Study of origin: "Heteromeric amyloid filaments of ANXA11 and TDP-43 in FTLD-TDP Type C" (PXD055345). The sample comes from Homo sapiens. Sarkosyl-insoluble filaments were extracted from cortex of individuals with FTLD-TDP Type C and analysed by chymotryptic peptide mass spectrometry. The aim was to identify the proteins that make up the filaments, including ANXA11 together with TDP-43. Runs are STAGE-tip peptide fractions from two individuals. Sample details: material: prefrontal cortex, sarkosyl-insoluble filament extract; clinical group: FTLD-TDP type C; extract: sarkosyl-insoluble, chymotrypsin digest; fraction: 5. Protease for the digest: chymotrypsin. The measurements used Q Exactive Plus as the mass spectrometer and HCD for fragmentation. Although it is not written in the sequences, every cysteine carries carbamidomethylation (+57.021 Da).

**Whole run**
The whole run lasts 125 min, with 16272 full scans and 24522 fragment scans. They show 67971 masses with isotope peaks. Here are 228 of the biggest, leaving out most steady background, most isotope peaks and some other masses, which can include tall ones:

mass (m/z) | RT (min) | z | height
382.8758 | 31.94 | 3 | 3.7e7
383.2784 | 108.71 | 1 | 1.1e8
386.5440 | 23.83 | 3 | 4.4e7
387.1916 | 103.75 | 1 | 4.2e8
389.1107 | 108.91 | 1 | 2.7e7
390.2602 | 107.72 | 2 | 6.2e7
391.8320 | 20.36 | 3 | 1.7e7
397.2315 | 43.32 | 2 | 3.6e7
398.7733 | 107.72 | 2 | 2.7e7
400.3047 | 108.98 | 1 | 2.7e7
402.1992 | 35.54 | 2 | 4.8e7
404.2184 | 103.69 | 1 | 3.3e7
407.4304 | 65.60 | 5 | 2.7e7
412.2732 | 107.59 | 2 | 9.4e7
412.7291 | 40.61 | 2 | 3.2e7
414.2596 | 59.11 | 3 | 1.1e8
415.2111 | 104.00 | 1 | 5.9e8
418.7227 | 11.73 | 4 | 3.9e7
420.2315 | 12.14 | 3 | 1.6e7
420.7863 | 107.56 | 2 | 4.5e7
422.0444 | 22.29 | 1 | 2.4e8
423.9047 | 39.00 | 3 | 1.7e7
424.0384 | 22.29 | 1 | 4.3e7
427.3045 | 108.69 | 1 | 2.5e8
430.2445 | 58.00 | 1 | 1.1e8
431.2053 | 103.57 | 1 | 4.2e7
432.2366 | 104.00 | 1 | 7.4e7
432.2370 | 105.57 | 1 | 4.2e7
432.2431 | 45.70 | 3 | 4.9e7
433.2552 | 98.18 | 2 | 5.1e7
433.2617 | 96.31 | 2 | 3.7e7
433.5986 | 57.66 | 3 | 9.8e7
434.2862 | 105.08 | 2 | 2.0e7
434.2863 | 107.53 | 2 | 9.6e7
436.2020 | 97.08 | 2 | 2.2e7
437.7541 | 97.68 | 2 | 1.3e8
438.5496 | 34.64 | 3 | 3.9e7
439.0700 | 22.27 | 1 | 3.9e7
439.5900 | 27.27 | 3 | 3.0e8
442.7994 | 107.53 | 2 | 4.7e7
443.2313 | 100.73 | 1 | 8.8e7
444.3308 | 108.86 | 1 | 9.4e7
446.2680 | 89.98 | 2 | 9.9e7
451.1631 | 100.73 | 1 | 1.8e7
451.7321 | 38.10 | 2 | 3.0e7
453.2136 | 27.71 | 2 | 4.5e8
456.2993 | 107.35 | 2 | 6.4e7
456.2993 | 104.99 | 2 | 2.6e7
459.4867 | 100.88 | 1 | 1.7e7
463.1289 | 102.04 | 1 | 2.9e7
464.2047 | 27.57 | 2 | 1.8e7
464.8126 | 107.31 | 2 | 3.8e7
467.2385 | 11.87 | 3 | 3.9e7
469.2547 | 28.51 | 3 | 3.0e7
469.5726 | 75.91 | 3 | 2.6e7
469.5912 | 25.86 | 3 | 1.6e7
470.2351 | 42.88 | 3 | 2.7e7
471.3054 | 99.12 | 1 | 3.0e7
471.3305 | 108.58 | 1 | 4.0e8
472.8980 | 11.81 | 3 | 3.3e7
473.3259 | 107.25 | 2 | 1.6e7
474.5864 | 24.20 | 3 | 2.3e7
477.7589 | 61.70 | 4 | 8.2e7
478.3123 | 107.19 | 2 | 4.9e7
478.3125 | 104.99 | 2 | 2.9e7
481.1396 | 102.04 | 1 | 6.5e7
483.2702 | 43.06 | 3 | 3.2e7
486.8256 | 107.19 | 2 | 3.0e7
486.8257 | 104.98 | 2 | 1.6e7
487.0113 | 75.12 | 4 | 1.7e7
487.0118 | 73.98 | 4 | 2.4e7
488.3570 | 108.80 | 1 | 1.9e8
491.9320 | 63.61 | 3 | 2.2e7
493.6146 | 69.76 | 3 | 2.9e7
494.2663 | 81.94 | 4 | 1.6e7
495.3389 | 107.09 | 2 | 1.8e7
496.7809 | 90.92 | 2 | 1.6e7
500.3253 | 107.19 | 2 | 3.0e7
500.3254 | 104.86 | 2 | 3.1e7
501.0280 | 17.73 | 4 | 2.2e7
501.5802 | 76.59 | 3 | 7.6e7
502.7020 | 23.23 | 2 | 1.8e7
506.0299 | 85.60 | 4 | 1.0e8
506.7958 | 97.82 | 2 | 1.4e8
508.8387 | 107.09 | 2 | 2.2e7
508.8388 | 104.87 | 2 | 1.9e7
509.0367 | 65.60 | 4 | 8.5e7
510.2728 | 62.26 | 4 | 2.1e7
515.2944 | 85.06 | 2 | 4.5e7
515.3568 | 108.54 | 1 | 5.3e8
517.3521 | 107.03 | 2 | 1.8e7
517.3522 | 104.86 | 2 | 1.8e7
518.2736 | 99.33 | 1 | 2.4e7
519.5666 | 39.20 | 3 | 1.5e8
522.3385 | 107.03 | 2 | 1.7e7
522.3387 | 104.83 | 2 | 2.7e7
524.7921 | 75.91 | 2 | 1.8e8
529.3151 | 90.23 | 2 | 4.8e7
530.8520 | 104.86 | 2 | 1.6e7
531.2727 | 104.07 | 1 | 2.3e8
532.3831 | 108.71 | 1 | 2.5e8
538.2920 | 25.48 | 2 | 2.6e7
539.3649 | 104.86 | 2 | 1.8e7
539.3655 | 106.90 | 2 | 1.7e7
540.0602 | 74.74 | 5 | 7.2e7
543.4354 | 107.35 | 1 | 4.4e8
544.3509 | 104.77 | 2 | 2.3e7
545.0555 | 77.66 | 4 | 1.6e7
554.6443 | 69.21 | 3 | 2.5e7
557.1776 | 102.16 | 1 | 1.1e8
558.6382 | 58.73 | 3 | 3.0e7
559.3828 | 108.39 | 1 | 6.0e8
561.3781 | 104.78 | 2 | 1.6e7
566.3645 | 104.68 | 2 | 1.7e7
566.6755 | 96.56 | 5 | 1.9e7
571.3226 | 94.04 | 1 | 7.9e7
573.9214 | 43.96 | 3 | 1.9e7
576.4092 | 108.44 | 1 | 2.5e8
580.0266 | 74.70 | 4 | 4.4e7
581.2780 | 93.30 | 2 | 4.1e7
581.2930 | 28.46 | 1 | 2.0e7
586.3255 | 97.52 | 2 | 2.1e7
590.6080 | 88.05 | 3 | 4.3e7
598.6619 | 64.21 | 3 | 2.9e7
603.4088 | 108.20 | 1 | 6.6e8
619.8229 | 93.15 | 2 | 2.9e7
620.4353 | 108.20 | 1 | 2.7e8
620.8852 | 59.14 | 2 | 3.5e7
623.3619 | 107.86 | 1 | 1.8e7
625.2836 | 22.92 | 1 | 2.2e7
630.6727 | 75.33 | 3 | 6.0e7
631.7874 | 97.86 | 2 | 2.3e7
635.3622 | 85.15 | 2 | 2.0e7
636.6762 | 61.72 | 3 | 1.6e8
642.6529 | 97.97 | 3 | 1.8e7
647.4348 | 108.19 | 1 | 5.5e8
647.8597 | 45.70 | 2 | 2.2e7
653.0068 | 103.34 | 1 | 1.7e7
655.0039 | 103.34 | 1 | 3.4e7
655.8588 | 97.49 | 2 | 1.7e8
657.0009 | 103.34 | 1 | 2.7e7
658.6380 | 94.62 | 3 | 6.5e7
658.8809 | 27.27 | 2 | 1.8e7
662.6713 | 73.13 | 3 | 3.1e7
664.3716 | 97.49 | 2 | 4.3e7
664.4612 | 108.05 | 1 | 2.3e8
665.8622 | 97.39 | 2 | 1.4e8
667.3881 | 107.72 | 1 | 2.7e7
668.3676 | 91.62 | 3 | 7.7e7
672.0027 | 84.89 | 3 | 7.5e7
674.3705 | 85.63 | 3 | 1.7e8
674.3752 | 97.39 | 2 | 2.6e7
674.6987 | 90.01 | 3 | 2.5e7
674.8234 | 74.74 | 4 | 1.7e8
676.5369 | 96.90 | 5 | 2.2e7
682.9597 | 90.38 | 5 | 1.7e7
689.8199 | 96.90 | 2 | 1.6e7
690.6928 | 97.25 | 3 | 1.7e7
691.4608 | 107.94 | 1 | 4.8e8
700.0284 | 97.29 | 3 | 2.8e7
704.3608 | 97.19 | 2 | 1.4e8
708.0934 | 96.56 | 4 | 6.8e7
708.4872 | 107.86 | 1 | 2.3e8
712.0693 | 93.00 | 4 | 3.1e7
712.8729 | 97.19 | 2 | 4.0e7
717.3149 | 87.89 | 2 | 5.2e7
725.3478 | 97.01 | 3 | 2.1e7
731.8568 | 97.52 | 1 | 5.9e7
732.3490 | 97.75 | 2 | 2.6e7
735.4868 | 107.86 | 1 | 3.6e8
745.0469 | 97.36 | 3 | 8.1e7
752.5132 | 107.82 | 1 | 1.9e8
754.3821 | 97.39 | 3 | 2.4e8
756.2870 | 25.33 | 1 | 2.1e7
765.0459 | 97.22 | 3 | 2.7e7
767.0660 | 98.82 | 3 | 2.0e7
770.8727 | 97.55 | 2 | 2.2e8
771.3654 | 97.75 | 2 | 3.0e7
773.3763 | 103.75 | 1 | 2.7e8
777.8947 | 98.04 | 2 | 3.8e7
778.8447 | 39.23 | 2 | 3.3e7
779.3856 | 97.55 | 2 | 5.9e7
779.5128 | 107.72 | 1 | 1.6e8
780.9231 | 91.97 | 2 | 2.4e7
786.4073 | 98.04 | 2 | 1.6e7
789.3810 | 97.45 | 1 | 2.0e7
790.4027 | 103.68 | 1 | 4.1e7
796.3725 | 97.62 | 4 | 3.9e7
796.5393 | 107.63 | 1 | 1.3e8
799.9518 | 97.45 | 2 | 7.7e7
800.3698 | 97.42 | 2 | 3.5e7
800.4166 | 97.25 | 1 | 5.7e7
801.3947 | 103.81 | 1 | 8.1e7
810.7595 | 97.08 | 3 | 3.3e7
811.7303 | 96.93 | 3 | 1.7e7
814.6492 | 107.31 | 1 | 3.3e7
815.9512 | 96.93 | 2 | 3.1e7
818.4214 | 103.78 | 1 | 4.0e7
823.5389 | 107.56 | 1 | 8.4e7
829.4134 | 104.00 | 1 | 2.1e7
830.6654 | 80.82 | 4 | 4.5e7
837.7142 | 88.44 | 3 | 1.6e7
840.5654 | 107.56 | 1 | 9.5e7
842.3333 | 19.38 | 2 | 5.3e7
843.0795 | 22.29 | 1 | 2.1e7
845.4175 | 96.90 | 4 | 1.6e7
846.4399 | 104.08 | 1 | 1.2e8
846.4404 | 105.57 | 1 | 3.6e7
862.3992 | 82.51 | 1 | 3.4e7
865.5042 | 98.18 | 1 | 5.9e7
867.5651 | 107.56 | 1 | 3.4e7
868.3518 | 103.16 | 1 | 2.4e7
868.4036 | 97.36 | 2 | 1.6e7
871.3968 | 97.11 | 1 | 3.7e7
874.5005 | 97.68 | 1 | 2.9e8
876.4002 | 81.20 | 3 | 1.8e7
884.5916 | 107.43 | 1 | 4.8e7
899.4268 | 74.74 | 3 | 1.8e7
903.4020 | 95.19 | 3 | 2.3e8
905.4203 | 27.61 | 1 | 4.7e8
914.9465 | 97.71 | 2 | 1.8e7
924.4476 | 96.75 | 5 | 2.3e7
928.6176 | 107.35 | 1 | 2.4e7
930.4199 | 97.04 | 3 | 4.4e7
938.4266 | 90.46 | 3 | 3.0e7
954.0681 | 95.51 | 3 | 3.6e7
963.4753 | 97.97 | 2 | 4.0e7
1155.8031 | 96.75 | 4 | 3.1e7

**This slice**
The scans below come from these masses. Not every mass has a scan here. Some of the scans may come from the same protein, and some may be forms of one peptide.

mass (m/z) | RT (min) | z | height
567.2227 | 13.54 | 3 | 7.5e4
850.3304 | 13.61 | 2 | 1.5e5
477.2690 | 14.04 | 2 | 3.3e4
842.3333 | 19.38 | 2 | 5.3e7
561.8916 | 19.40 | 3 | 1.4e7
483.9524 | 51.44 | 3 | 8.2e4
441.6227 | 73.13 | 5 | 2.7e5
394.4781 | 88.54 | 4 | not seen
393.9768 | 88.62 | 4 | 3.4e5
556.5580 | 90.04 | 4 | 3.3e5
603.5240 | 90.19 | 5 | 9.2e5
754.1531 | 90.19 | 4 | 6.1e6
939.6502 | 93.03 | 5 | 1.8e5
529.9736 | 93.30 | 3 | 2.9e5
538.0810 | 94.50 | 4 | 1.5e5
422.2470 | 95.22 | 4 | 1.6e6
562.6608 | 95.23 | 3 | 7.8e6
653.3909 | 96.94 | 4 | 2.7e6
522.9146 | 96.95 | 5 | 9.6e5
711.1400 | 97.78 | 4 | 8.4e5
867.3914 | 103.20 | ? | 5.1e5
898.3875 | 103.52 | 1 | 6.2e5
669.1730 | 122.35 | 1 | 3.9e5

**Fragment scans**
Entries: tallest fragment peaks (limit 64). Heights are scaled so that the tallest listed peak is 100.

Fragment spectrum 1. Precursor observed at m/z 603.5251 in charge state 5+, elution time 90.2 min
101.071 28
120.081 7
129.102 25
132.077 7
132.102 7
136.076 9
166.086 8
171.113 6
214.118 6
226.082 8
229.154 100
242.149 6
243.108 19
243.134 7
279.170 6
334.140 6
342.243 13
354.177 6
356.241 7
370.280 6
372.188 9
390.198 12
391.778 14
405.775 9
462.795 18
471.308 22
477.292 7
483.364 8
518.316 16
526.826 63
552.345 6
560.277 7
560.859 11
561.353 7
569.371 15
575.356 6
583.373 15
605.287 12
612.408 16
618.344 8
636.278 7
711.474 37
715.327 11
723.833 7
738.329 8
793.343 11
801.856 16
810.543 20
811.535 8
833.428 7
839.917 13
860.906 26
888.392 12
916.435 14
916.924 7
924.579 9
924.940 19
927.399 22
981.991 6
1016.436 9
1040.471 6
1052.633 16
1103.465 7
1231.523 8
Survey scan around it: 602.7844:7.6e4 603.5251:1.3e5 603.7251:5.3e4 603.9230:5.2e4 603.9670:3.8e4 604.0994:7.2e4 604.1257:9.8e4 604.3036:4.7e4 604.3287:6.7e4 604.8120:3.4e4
Assignments:
132.102 → y1
229.154 → y2
618.344 → y6
833.428 → y8
860.906 → y15^2+
924.940 → y16^2+
129.102 → b2^2+
370.280 → b3
483.364 → b4
612.408 → b5
711.474 → b6
356.241 → b6^2+
810.543 → b7
405.775 → b7^2+
924.579 → b8
462.795 → b8^2+
526.826 → b9^2+
583.373 → b10^2+
518.316 → b9-NH3^2+
214.118 → internal VN
242.149 → internal QI
243.108 → internal NQ
243.134 → internal LE
390.198 → internal KSSS
101.071 → immonium Q
Candidate peptides:
#1 KKILEVVNQIQDEERMVQSQKSSSPL [0.99]

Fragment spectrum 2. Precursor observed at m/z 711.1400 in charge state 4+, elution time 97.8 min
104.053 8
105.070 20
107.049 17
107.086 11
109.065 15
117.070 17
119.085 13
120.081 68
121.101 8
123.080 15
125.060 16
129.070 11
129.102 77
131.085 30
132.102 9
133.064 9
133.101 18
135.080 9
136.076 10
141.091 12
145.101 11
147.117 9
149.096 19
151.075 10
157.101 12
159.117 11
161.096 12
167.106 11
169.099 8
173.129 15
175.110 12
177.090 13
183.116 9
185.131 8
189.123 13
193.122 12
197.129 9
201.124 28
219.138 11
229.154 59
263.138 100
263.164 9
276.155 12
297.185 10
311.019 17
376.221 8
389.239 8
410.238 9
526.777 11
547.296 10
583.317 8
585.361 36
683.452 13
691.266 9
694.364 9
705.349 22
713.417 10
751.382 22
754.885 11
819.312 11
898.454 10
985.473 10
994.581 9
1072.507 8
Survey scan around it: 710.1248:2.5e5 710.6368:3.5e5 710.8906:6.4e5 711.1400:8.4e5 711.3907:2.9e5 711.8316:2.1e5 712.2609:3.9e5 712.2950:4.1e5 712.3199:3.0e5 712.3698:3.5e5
Assignments:
263.138 → y2
376.221 → y3
183.116 → b3^2+
526.777 → b9^2+
583.317 → b10^2+
705.349 → b12^2+
754.885 → b13^2+
104.053 → immonium M
120.081 → immonium F
Candidate peptides:
#1 VKHTRDSDIIEDVMVKDLQKLLPF isolated at M+2 [0.90]

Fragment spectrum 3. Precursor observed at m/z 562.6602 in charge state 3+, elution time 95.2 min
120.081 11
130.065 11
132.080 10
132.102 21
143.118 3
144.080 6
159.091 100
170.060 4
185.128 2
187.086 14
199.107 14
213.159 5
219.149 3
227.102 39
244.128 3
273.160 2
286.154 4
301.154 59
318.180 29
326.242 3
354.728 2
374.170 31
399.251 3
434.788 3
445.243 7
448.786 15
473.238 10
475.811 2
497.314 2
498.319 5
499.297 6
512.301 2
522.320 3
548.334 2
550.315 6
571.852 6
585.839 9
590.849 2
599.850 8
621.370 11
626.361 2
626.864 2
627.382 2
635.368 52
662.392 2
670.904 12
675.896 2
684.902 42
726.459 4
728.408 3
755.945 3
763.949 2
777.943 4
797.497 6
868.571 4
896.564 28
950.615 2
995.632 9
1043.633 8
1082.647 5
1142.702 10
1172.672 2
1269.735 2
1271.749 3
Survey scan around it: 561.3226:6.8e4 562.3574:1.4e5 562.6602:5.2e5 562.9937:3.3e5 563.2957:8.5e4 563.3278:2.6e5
Assignments:
132.102 → y1
318.180 → y2
499.297 → b4
726.459 → b6
797.497 → b7
399.251 → b7^2+
896.564 → b8
448.786 → b8^2+
497.314 → b9^2+
1269.735 → b11
635.368 → b11^2+
684.902 → b12^2+
777.943 → b13^2+
120.081 → b2-NH3^2+
354.728 → b6-H2O^2+
626.361 → b11-H2O^2+
675.896 → b12-H2O^2+
868.571 → a8
199.107 → internal PE-CO
227.102 → internal PE
244.128 → internal KD
286.154 → internal VW
374.170 → internal PEF
473.238 → internal VPEF
159.091 → immonium W
626.864 → b11-H2O^2+ iso1
Candidate peptides:
#1 RVKDKVAVPEFVWL [0.99]

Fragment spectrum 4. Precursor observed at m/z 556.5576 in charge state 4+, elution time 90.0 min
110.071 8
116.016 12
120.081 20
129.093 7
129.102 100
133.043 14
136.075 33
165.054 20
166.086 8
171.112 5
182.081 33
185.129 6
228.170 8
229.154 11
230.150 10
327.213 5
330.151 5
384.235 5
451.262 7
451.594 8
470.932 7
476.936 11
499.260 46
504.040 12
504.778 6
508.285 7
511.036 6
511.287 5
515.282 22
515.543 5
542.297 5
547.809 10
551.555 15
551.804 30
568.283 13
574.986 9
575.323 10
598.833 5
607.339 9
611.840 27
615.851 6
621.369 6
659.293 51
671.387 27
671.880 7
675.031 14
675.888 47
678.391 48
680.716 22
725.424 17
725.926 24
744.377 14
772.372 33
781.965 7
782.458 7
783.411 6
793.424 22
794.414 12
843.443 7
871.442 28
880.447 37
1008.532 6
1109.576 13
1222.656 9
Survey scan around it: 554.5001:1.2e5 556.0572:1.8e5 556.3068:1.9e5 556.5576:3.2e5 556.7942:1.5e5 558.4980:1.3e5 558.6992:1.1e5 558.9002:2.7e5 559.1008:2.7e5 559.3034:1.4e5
Assignments:
182.081 → y1
508.285 → y4
621.369 → y5
678.391 → y6
793.424 → y7
880.447 → y8
1008.532 → y9
504.778 → y9^2+
1109.576 → y10
1222.656 → y11
611.840 → y11^2+
675.888 → y12^2+
725.424 → y13^2+
781.965 → y14^2+
574.986 → y15^3+
327.213 → b3
384.235 → b4
499.260 → b5
659.293 → b6
330.151 → b6^2+
772.372 → b7
871.442 → b8
607.339 → b11^2+
671.387 → b12^2+
476.936 → b13^3+
515.282 → b14^3+
680.716 → b19^3+
547.809 → b10-H2O^2+
598.833 → b11-NH3^2+
744.377 → a7
843.443 → a8
551.555 → precursor-H2O^4+
551.804 → precursor-NH3^4+
171.112 → internal GL
228.170 → internal VK
230.150 → internal TK
133.043 → immonium C(cam)
136.075 → immonium Y
575.323 → y15^3+ iso1
725.926 → y13^2+ iso1
Candidate peptides:
#1 RGLGDCLVKITKSDGIRGLY isolated at M+2 [0.99]

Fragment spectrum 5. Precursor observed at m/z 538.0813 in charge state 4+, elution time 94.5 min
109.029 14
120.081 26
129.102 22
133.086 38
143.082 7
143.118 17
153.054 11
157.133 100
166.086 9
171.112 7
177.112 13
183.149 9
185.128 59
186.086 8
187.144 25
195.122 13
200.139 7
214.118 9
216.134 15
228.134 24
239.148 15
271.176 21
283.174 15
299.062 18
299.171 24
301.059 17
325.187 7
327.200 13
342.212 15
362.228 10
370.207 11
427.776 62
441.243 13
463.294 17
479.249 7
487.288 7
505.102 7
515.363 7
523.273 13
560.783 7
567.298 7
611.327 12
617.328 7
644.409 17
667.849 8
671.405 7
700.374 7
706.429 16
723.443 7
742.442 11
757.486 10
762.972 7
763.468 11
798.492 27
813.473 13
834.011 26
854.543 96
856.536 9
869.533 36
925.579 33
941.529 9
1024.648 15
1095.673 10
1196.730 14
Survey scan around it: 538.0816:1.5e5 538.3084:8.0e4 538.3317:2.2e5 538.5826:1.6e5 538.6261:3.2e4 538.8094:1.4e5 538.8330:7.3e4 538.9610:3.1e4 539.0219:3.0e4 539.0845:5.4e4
Assignments:
515.363 → y4
644.409 → y5
757.486 → y6
854.543 → y7
427.776 → y7^2+
925.579 → y8
463.294 → y8^2+
1024.648 → y9
1095.673 → y10
1196.730 → y11
706.429 → y13^2+
762.972 → y14^2+
798.492 → y15^2+
834.011 → y16^2+
869.533 → y17^2+
185.128 → b2
299.171 → b4
157.133 → a2
271.176 → a4
143.082 → internal AA
143.118 → internal GI-CO
171.112 → internal GI
186.086 → internal AGG
214.118 → internal AAA
216.134 → internal SK
228.134 → internal GGI
327.200 → internal IAAA
723.443 → internal PIERVK
763.468 → y14^2+ iso1
Candidate peptides:
#1 LAGGIAAAISKTAVAPIERVKL [0.99]

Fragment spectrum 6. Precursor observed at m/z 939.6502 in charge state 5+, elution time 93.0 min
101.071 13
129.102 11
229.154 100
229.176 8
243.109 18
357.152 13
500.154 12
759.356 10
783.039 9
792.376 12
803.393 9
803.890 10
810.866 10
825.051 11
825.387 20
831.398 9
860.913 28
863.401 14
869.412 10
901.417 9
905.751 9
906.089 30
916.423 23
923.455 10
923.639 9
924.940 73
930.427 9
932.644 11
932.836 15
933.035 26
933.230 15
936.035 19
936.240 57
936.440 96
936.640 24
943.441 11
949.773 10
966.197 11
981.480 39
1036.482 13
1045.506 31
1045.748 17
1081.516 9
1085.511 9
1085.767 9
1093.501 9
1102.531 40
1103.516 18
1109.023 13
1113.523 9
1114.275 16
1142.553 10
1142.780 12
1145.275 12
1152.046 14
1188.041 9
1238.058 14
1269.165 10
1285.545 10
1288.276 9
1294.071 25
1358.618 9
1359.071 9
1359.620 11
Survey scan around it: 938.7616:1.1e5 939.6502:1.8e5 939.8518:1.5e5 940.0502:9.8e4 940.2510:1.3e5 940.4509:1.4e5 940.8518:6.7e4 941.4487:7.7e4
Relative to scan 1, the neutral mass is about 1680.63 Da heavier. The peaks in common include that scan's y2, y15^2+ and y16^2+.
Assignments:
229.154 → y2
803.393 → y14^2+
860.913 → y15^2+
924.940 → y16^2+
981.480 → y17^2+
1045.506 → y18^2+
1102.531 → y19^2+
1152.046 → y20^2+
243.109 → b2
357.152 → b3
1359.620 → b34^3+
916.423 → y16-NH3^2+
500.154 → b4-NH3
1188.041 → b20-NH3^2+
1358.618 → b23-NH3^2+
101.071 → a1
936.035 → precursor-H2O^5+
936.240 → precursor-NH3^5+
803.890 → y14^2+ iso1
936.440 → precursor-NH3^5+ iso1
936.640 → precursor-NH3^5+ iso2
Candidate peptides:
#1 QNNCGETEQDTEKM[Oxidation]KKILEVVNQIQDEERMVQSQKSSSPL [0.90]

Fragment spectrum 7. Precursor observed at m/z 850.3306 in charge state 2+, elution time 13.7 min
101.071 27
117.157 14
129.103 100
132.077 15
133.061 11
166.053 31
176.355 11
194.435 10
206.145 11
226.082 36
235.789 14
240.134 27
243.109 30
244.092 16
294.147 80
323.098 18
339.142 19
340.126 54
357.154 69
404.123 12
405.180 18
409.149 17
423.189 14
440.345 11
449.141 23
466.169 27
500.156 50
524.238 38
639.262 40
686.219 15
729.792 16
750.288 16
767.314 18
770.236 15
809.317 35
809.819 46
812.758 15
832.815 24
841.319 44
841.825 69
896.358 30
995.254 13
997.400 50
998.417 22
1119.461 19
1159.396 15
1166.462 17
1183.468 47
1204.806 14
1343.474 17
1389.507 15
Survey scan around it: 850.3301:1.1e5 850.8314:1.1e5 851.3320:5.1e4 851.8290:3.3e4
Assignments:
166.053 → y1
294.147 → y2
423.189 → y3
524.238 → y4
639.262 → y5
767.314 → y6
896.358 → y7
997.400 → y8
1183.468 → y10
243.109 → b2
357.154 → b3
405.180 → y3-H2O
750.288 → y6-NH3
1166.462 → y10-NH3
226.082 → b2-NH3
339.142 → b3-H2O
340.126 → b3-NH3
500.156 → b4-NH3
686.219 → b6-NH3
1159.396 → b10-NH3
1389.507 → b12-NH3
101.071 → a1
841.319 → precursor-H2O^2+
841.825 → precursor-NH3^2+
244.092 → internal QD
Candidate peptides:
#1 QNNCGETEQDTEKM[Oxidation] [0.99]

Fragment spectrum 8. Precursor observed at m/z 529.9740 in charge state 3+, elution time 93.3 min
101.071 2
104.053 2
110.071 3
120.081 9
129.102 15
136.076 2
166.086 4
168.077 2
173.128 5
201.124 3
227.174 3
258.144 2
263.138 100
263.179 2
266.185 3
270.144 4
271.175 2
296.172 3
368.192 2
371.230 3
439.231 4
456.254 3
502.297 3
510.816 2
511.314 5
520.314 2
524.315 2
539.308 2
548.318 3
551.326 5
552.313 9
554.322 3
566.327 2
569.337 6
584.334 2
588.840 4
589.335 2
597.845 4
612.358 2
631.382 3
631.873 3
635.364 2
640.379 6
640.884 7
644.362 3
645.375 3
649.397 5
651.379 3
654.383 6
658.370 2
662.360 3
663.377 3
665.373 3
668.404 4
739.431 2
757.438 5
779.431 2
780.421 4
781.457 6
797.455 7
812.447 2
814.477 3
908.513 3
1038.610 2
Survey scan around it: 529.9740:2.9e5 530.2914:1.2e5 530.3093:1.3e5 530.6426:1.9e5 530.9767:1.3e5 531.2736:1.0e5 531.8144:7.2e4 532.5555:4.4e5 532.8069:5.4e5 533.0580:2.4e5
Assignments:
166.086 → y1
263.138 → y2
663.377 → y6
456.254 → b5
569.337 → b6
668.404 → b7
797.455 → b8
168.077 → b2-H2O
296.172 → b3-H2O
368.192 → b4-NH3
439.231 → b5-NH3
551.326 → b6-H2O
552.313 → b6-NH3
651.379 → b7-NH3
779.431 → b8-H2O
780.421 → b8-NH3
908.513 → b9-NH3
510.816 → b10-H2O^2+
554.322 → b11-H2O^2+
597.845 → b12-H2O^2+
654.383 → b13-H2O^2+
101.071 → a1
173.128 → internal LS-CO
201.124 → internal LS
258.144 → internal EK
271.175 → internal KAA
371.230 → internal EKL
120.081 → immonium F
Candidate peptides:
#1 QGKAAIVEKLSSLPF [0.99]

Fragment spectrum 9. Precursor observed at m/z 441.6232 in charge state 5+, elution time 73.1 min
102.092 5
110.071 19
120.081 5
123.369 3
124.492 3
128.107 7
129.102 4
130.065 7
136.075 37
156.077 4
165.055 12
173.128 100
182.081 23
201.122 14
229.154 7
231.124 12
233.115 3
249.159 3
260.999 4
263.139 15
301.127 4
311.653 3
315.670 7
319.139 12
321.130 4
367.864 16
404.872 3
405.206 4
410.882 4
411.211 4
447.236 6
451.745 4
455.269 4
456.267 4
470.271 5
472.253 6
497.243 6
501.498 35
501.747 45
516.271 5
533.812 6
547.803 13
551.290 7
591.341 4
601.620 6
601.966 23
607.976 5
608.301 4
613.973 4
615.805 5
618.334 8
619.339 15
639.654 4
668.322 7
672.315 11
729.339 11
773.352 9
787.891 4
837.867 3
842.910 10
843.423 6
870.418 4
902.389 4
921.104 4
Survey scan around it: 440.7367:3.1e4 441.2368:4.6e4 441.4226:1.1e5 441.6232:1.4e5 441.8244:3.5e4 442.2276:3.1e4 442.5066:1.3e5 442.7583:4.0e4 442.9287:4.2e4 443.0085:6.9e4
Assignments:
182.081 → y1
319.139 → y2
447.236 → y3
551.290 → y9^2+
367.864 → y9^3+
615.805 → y10^2+
410.882 → y10^3+
601.620 → y14^3+
668.322 → y16^3+
201.122 → b2
608.301 → b10^2+
301.127 → y2-H2O
870.418 → b15-NH3^2+
173.128 → a2
472.253 → internal SIRD
110.071 → immonium H
136.075 → immonium Y
Candidate peptides:
#1 SLSIRDWDEIRGDNVKHY isolated at M+1 [0.90]

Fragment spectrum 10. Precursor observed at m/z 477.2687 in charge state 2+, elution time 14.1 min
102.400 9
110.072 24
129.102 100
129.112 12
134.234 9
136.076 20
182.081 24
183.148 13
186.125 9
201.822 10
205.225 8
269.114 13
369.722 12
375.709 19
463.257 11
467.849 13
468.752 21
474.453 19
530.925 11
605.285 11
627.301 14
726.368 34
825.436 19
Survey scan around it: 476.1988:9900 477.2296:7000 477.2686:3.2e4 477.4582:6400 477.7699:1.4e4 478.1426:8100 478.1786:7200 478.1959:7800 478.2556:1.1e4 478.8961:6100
Assignments:
182.081 → y1
269.114 → y2
627.301 → y5
726.368 → y6
825.436 → y7
468.752 → precursor-NH3^2+
136.076 → immonium Y
Candidate peptides:
#1 KVVKETSY [0.99]

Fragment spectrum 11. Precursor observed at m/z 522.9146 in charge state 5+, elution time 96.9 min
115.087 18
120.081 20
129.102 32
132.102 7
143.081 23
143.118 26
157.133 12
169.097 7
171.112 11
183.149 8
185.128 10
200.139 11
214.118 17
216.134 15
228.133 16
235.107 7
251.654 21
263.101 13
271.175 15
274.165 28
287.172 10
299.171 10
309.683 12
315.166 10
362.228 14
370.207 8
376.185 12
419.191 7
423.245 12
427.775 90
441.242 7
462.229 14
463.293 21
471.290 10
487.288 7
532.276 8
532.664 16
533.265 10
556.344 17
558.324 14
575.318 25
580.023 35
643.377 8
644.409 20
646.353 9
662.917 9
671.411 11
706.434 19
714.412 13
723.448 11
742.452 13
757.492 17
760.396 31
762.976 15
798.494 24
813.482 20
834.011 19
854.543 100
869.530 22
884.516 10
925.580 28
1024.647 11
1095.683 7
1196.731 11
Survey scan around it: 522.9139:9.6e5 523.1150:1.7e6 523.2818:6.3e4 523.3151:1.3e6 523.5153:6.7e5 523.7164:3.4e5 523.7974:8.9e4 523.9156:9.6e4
Compared with scan 5, this peptide measures about 461.24 Da heavier. Recurring here: that scan's y9, y10, y11, y13^2+, y14^2+, y15^2+, y16^2+ and y17^2+. Moved by the same mass: scan 5's b4 to 760.396 (b8 here).
Assignments:
132.102 → y1
644.409 → y5
757.492 → y6
854.543 → y7
427.775 → y7^2+
925.580 → y8
463.293 → y8^2+
1024.647 → y9
1095.683 → y10
1196.731 → y11
662.917 → y12^2+
706.434 → y13^2+
471.290 → y13^3+
762.976 → y14^2+
798.494 → y15^2+
532.664 → y15^3+
834.011 → y16^2+
556.344 → y16^3+
869.530 → y17^2+
580.023 → y17^3+
200.139 → b2
315.166 → b3
462.229 → b4
575.318 → b5
646.353 → b6
760.396 → b8
287.172 → a3
115.087 → internal AA-CO
143.081 → internal AA
143.118 → internal GI-CO
157.133 → internal LA-CO
169.097 → internal AP
171.112 → internal GI
185.128 → internal LA
214.118 → internal AAA
216.134 → internal SK
228.133 → internal GGI
235.107 → internal DF-CO
263.101 → internal DF
299.171 → internal LAGG
376.185 → internal DFL
723.448 → internal PIERVK
120.081 → immonium F
Candidate peptides:
#1 AKDFLAGGIAAAISKTAVAPIERVKL [0.99]

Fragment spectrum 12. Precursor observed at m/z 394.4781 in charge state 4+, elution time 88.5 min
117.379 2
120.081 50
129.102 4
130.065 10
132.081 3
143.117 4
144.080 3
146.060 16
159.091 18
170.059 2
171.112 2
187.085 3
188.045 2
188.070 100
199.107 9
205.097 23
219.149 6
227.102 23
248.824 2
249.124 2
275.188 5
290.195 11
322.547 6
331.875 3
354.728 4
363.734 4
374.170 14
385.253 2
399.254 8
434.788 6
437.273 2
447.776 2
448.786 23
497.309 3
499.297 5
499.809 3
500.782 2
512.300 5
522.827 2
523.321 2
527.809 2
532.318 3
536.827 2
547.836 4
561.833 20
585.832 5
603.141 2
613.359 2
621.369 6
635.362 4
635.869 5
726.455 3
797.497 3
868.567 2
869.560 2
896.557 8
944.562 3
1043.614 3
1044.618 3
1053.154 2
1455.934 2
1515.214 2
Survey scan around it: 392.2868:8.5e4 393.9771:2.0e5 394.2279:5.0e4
Assignments:
205.097 → y1
499.297 → b4
726.455 → b6
363.734 → b6^2+
797.497 → b7
399.254 → b7^2+
896.557 → b8
448.786 → b8^2+
497.309 → b9^2+
331.875 → b9^3+
561.833 → b10^2+
635.362 → b11^2+
187.085 → y1-H2O
120.081 → b2-NH3^2+
354.728 → b6-H2O^2+
868.567 → a8
374.170 → internal PEF
159.091 → immonium W
635.869 → b11^2+ iso1
Candidate peptides:
#1 RVKDKVAVPEFVW isolated at M+2 [0.99]

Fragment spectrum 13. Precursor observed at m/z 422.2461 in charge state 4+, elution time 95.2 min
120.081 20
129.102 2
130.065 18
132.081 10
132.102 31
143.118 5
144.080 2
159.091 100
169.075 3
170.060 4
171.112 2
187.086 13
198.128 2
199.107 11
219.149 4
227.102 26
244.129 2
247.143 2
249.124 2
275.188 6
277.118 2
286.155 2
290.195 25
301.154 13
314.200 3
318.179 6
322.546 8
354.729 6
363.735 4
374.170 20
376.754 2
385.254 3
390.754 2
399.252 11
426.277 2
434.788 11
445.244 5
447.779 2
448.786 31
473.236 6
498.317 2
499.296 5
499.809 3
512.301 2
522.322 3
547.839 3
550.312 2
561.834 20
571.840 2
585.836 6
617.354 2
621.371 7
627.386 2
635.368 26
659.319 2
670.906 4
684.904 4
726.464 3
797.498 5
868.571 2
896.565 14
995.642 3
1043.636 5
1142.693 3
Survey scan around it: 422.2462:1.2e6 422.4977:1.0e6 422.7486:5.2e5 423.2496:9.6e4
The same neutral mass as scan 3, at another charge and at about the same time. Shared peaks include that scan's b7, b7^2+, b8, b8^2+, b11^2+, b12^2+, y1 and y2.
Assignments:
132.102 → y1
318.179 → y2
499.296 → b4
314.200 → b5^2+
726.464 → b6
363.735 → b6^2+
797.498 → b7
399.252 → b7^2+
896.565 → b8
448.786 → b8^2+
561.834 → b10^2+
635.368 → b11^2+
684.904 → b12^2+
120.081 → b2-NH3^2+
354.729 → b6-H2O^2+
868.571 → a8
143.118 → internal VA-CO
171.112 → internal VA
199.107 → internal PE-CO
219.149 → internal FV-CO
227.102 → internal PE
244.129 → internal KD
247.143 → internal FV
249.124 → internal EF-CO
277.118 → internal EF
286.155 → internal VW
374.170 → internal PEF
473.236 → internal VPEF
659.319 → internal PEFVW
159.091 → immonium W
Candidate peptides:
#1 RVKDKVAVPEFVWL [0.90]

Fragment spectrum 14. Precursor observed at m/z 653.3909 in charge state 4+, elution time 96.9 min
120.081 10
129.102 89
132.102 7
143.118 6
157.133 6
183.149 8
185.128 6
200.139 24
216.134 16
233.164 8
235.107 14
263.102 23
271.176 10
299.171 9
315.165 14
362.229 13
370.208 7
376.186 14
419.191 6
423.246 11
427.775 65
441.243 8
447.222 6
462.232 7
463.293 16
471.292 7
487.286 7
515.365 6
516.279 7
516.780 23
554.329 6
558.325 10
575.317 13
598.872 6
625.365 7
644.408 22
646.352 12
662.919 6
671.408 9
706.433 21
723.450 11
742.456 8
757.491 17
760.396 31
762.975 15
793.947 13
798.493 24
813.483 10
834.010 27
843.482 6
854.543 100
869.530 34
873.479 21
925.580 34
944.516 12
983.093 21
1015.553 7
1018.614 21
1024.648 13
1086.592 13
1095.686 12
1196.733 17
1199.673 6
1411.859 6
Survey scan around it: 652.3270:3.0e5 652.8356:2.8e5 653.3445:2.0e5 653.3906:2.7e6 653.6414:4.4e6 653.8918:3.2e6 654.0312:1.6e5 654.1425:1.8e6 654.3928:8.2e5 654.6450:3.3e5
Same neutral mass as scan 11, in a different charge state and at about the same time. Recurring here: that scan's y11, y12^2+, y13^2+, y13^3+, y14^2+, y15^2+, y16^2+ and y17^2+.
Assignments:
132.102 → y1
515.365 → y4
644.408 → y5
757.491 → y6
854.543 → y7
427.775 → y7^2+
925.580 → y8
463.293 → y8^2+
1024.648 → y9
1095.686 → y10
1196.733 → y11
598.872 → y11^2+
662.919 → y12^2+
1411.859 → y13
706.433 → y13^2+
471.292 → y13^3+
762.975 → y14^2+
798.493 → y15^2+
834.010 → y16^2+
869.530 → y17^2+
983.093 → y20^2+
1018.614 → y21^2+
200.139 → b2
315.165 → b3
462.232 → b4
575.317 → b5
646.352 → b6
760.396 → b8
873.479 → b9
944.516 → b10
1015.553 → b11
1086.592 → b12
1199.673 → b13
793.947 → b17^2+
843.482 → b18^2+
157.133 → internal LA-CO
185.128 → internal LA
216.134 → internal SK
235.107 → internal DF-CO
263.102 → internal DF
299.171 → internal LAGG
376.186 → internal DFL
447.222 → internal DFLA
723.450 → internal PIERVK
120.081 → immonium F
Candidate peptides:
#1 AKDFLAGGIAAAISKTAVAPIERVKL [0.99]

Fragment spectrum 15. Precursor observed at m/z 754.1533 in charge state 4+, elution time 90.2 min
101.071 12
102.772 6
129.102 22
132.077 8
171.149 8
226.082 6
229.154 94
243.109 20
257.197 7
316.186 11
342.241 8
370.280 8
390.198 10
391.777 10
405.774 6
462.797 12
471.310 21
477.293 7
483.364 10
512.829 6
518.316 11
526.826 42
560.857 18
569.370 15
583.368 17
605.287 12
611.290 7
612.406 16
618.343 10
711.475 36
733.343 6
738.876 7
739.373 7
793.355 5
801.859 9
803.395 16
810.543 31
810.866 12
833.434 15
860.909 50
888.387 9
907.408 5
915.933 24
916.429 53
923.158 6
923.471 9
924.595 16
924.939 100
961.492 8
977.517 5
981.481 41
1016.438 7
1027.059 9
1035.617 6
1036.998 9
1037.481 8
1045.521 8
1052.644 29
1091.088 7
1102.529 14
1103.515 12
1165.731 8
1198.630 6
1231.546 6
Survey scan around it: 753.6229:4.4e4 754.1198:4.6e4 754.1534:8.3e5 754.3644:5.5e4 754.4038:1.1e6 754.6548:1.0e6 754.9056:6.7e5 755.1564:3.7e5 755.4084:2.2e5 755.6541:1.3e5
Same neutral mass as scan 1, at another charge and at about the same time. Recurring here: scan 1's b8^2+, b9^2+, b10^2+, y2, y6, y8, y15^2+ and y16^2+.
Assignments:
229.154 → y2
316.186 → y3
618.343 → y6
833.434 → y8
961.492 → y9
738.876 → y13^2+
803.395 → y14^2+
860.909 → y15^2+
924.939 → y16^2+
981.481 → y17^2+
1102.529 → y19^2+
257.197 → b2
129.102 → b2^2+
370.280 → b3
483.364 → b4
612.406 → b5
711.475 → b6
810.543 → b7
405.774 → b7^2+
462.797 → b8^2+
1052.644 → b9
526.826 → b9^2+
1165.731 → b10
583.368 → b10^2+
977.517 → b16^2+
1027.059 → b17^2+
1091.088 → b18^2+
1198.630 → b20^2+
915.933 → y16-H2O^2+
916.429 → y16-NH3^2+
1036.998 → y18-NH3^2+
1035.617 → b9-NH3
518.316 → b9-NH3^2+
243.109 → internal NQ
390.198 → internal KSSS
101.071 → immonium Q
739.373 → y13^2+ iso1
Candidate peptides:
#1 KKILEVVNQIQDEERMVQSQKSSSPL [0.99]

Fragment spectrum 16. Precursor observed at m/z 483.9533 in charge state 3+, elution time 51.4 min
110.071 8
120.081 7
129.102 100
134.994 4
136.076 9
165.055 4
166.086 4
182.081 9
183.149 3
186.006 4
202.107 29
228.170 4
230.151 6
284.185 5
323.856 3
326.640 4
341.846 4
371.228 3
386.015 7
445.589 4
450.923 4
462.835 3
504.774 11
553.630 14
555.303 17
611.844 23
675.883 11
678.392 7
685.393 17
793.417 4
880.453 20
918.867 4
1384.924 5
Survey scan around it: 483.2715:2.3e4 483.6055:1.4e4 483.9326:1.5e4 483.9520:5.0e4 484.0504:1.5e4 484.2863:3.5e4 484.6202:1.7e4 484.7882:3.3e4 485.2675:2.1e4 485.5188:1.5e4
Assignments:
182.081 → y1
678.392 → y6
793.417 → y7
880.453 → y8
504.774 → y9^2+
555.303 → y10^2+
611.844 → y11^2+
675.883 → y12^2+
228.170 → b2
136.076 → immonium Y
Candidate peptides:
#1 VKITKSDGIRGLY [0.99]

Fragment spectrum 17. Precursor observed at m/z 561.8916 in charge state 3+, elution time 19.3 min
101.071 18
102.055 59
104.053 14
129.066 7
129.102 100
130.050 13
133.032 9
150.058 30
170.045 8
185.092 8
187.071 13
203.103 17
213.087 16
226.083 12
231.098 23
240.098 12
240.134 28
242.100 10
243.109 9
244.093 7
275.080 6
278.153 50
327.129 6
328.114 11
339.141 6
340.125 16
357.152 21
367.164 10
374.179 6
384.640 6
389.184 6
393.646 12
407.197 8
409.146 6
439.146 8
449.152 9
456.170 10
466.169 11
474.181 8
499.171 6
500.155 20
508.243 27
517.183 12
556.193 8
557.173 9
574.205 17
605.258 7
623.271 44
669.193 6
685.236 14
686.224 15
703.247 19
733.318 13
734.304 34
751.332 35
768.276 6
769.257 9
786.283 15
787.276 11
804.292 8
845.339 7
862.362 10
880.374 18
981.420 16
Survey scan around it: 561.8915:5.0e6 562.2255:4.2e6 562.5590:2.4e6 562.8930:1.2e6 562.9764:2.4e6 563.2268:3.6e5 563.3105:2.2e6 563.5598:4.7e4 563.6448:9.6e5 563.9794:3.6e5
Against scan 7, this peptide measures about 15.99 Da lighter. Shared peaks include that scan's b2 and b3. Moved by the same mass: scan 7's y1 to 150.058, y2 to 278.153, y3 to 407.197, y4 to 508.243, y5 to 623.271.
Assignments:
150.058 → y1
278.153 → y2
407.197 → y3
508.243 → y4
623.271 → y5
751.332 → y6
880.374 → y7
981.420 → y8
243.109 → b2
357.152 → b3
517.183 → b4
574.205 → b5
703.247 → b6
804.292 → b7
389.184 → y3-H2O
605.258 → y5-H2O
733.318 → y6-H2O
734.304 → y6-NH3
367.164 → y6-H2O^2+
862.362 → y7-H2O
226.083 → b2-NH3
339.141 → b3-H2O
340.125 → b3-NH3
499.171 → b4-H2O
500.155 → b4-NH3
556.193 → b5-H2O
557.173 → b5-NH3
685.236 → b6-H2O
686.224 → b6-NH3
786.283 → b7-H2O
101.071 → a1
187.071 → internal GE
203.103 → internal ET-CO
213.087 → internal ET-H2O
231.098 → internal ET
244.093 → internal QD
275.080 → internal NC
474.181 → internal TEQD
102.055 → immonium E
104.053 → immonium M
Candidate peptides:
#1 QNNCGETEQDTEKM [0.99]

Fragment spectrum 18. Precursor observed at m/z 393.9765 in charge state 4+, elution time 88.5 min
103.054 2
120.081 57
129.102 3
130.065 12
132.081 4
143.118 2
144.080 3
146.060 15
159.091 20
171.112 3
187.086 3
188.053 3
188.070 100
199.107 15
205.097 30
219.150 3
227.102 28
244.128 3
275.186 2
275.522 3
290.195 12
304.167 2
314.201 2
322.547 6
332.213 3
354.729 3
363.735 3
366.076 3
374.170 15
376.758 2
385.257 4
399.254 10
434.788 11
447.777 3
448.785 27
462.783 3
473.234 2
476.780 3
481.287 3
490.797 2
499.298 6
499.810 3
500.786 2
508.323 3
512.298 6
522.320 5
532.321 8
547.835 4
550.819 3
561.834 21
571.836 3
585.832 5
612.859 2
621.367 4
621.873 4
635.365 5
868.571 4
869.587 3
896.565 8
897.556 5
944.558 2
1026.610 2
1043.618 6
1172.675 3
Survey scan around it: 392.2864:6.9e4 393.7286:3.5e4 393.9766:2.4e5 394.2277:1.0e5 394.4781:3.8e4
Relative to scan 13, this peptide measures about 113.08 Da lighter. The peaks in common include scan 13's b4, b5^2+, b6^2+, b7^2+, b8, b8^2+, b10^2+ and b11^2+. Moved by the same mass: that scan's y2 to 205.097 (y1 here).
Assignments:
205.097 → y1
304.167 → y2
499.298 → b4
314.201 → b5^2+
363.735 → b6^2+
399.254 → b7^2+
896.565 → b8
448.785 → b8^2+
561.834 → b10^2+
635.365 → b11^2+
187.086 → y1-H2O
120.081 → b2-NH3^2+
481.287 → b4-H2O
354.729 → b6-H2O^2+
868.571 → a8
374.170 → internal PEF
159.091 → immonium W
Candidate peptides:
#1 RVKDKVAVPEFVW [0.99]

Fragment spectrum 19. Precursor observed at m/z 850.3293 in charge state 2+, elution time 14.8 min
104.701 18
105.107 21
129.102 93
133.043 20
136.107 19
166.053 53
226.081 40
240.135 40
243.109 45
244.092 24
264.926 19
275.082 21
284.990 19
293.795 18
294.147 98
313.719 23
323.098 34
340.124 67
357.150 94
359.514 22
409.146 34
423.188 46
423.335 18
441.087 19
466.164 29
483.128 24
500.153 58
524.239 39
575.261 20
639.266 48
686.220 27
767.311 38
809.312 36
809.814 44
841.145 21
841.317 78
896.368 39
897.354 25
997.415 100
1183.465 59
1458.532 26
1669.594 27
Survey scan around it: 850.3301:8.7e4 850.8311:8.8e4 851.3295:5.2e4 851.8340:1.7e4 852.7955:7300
Same precursor as scan 7. Recurring here: scan 7's y1, y2, y3, y4, y5, y7, y8 and y10.
Assignments:
166.053 → y1
294.147 → y2
423.188 → y3
524.239 → y4
639.266 → y5
896.368 → y7
997.415 → y8
1183.465 → y10
243.109 → b2
357.150 → b3
226.081 → b2-NH3
340.124 → b3-NH3
500.153 → b4-NH3
686.220 → b6-NH3
841.317 → precursor-H2O^2+
244.092 → internal QD
275.082 → internal NC
133.043 → immonium C(cam)
Candidate peptides:
#1 QNNCGETEQDTEKM[Oxidation] [0.99]

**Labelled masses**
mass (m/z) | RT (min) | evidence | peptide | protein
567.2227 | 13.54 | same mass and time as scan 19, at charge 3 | QNNCGETEQDTEKM[Oxidation] | ENDOD1
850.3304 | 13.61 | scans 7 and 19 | QNNCGETEQDTEKM[Oxidation] | ENDOD1
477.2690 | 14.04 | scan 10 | KVVKETSY | MTCH1
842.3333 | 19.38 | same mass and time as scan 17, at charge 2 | QNNCGETEQDTEKM | ENDOD1
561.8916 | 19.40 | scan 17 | QNNCGETEQDTEKM | ENDOD1
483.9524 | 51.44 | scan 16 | VKITKSDGIRGLY | SLC25A6
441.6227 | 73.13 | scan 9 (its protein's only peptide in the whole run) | SLSIRDWDEIRGDNVKHY isolated at M+1 | YES1 (rests on one peptide)
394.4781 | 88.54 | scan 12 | RVKDKVAVPEFVW isolated at M+2 | ENDOD1
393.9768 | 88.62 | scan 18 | RVKDKVAVPEFVW | ENDOD1
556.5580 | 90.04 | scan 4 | RGLGDCLVKITKSDGIRGLY isolated at M+2 | SLC25A6
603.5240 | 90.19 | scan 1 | KKILEVVNQIQDEERMVQSQKSSSPL | ENDOD1
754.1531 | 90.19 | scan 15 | KKILEVVNQIQDEERMVQSQKSSSPL | ENDOD1
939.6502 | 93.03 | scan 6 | QNNCGETEQDTEKM[Oxidation]KKILEVVNQIQDEERMVQSQKSSSPL | ENDOD1
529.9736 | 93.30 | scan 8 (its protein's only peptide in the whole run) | QGKAAIVEKLSSLPF | NUTF2 (rests on one peptide)
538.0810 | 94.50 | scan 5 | LAGGIAAAISKTAVAPIERVKL | SLC25A6
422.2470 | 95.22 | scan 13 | RVKDKVAVPEFVWL | ENDOD1
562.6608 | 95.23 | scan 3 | RVKDKVAVPEFVWL | ENDOD1
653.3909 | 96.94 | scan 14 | AKDFLAGGIAAAISKTAVAPIERVKL | SLC25A6
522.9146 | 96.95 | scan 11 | AKDFLAGGIAAAISKTAVAPIERVKL | SLC25A6
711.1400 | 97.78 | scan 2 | VKHTRDSDIIEDVMVKDLQKLLPF isolated at M+2 | ENDOD1
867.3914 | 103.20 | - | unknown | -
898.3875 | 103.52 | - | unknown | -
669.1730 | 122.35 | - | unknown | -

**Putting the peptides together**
- Scans 1, 2, 3, 6, 7, 12, 13, 15, 17, 18 and 19: 6 peptides of Endonuclease domain-containing 1 protein (ENDOD1, O94919). These scans cover residues 208-221, 237-260 and 266-305 of its 500 residues.
- Scans 4, 5, 11, 14 and 16: 4 peptides of ADP/ATP translocase 3 (SLC25A6, P12236). These scans cover residues 9-34 and 155-174 of its 298 residues.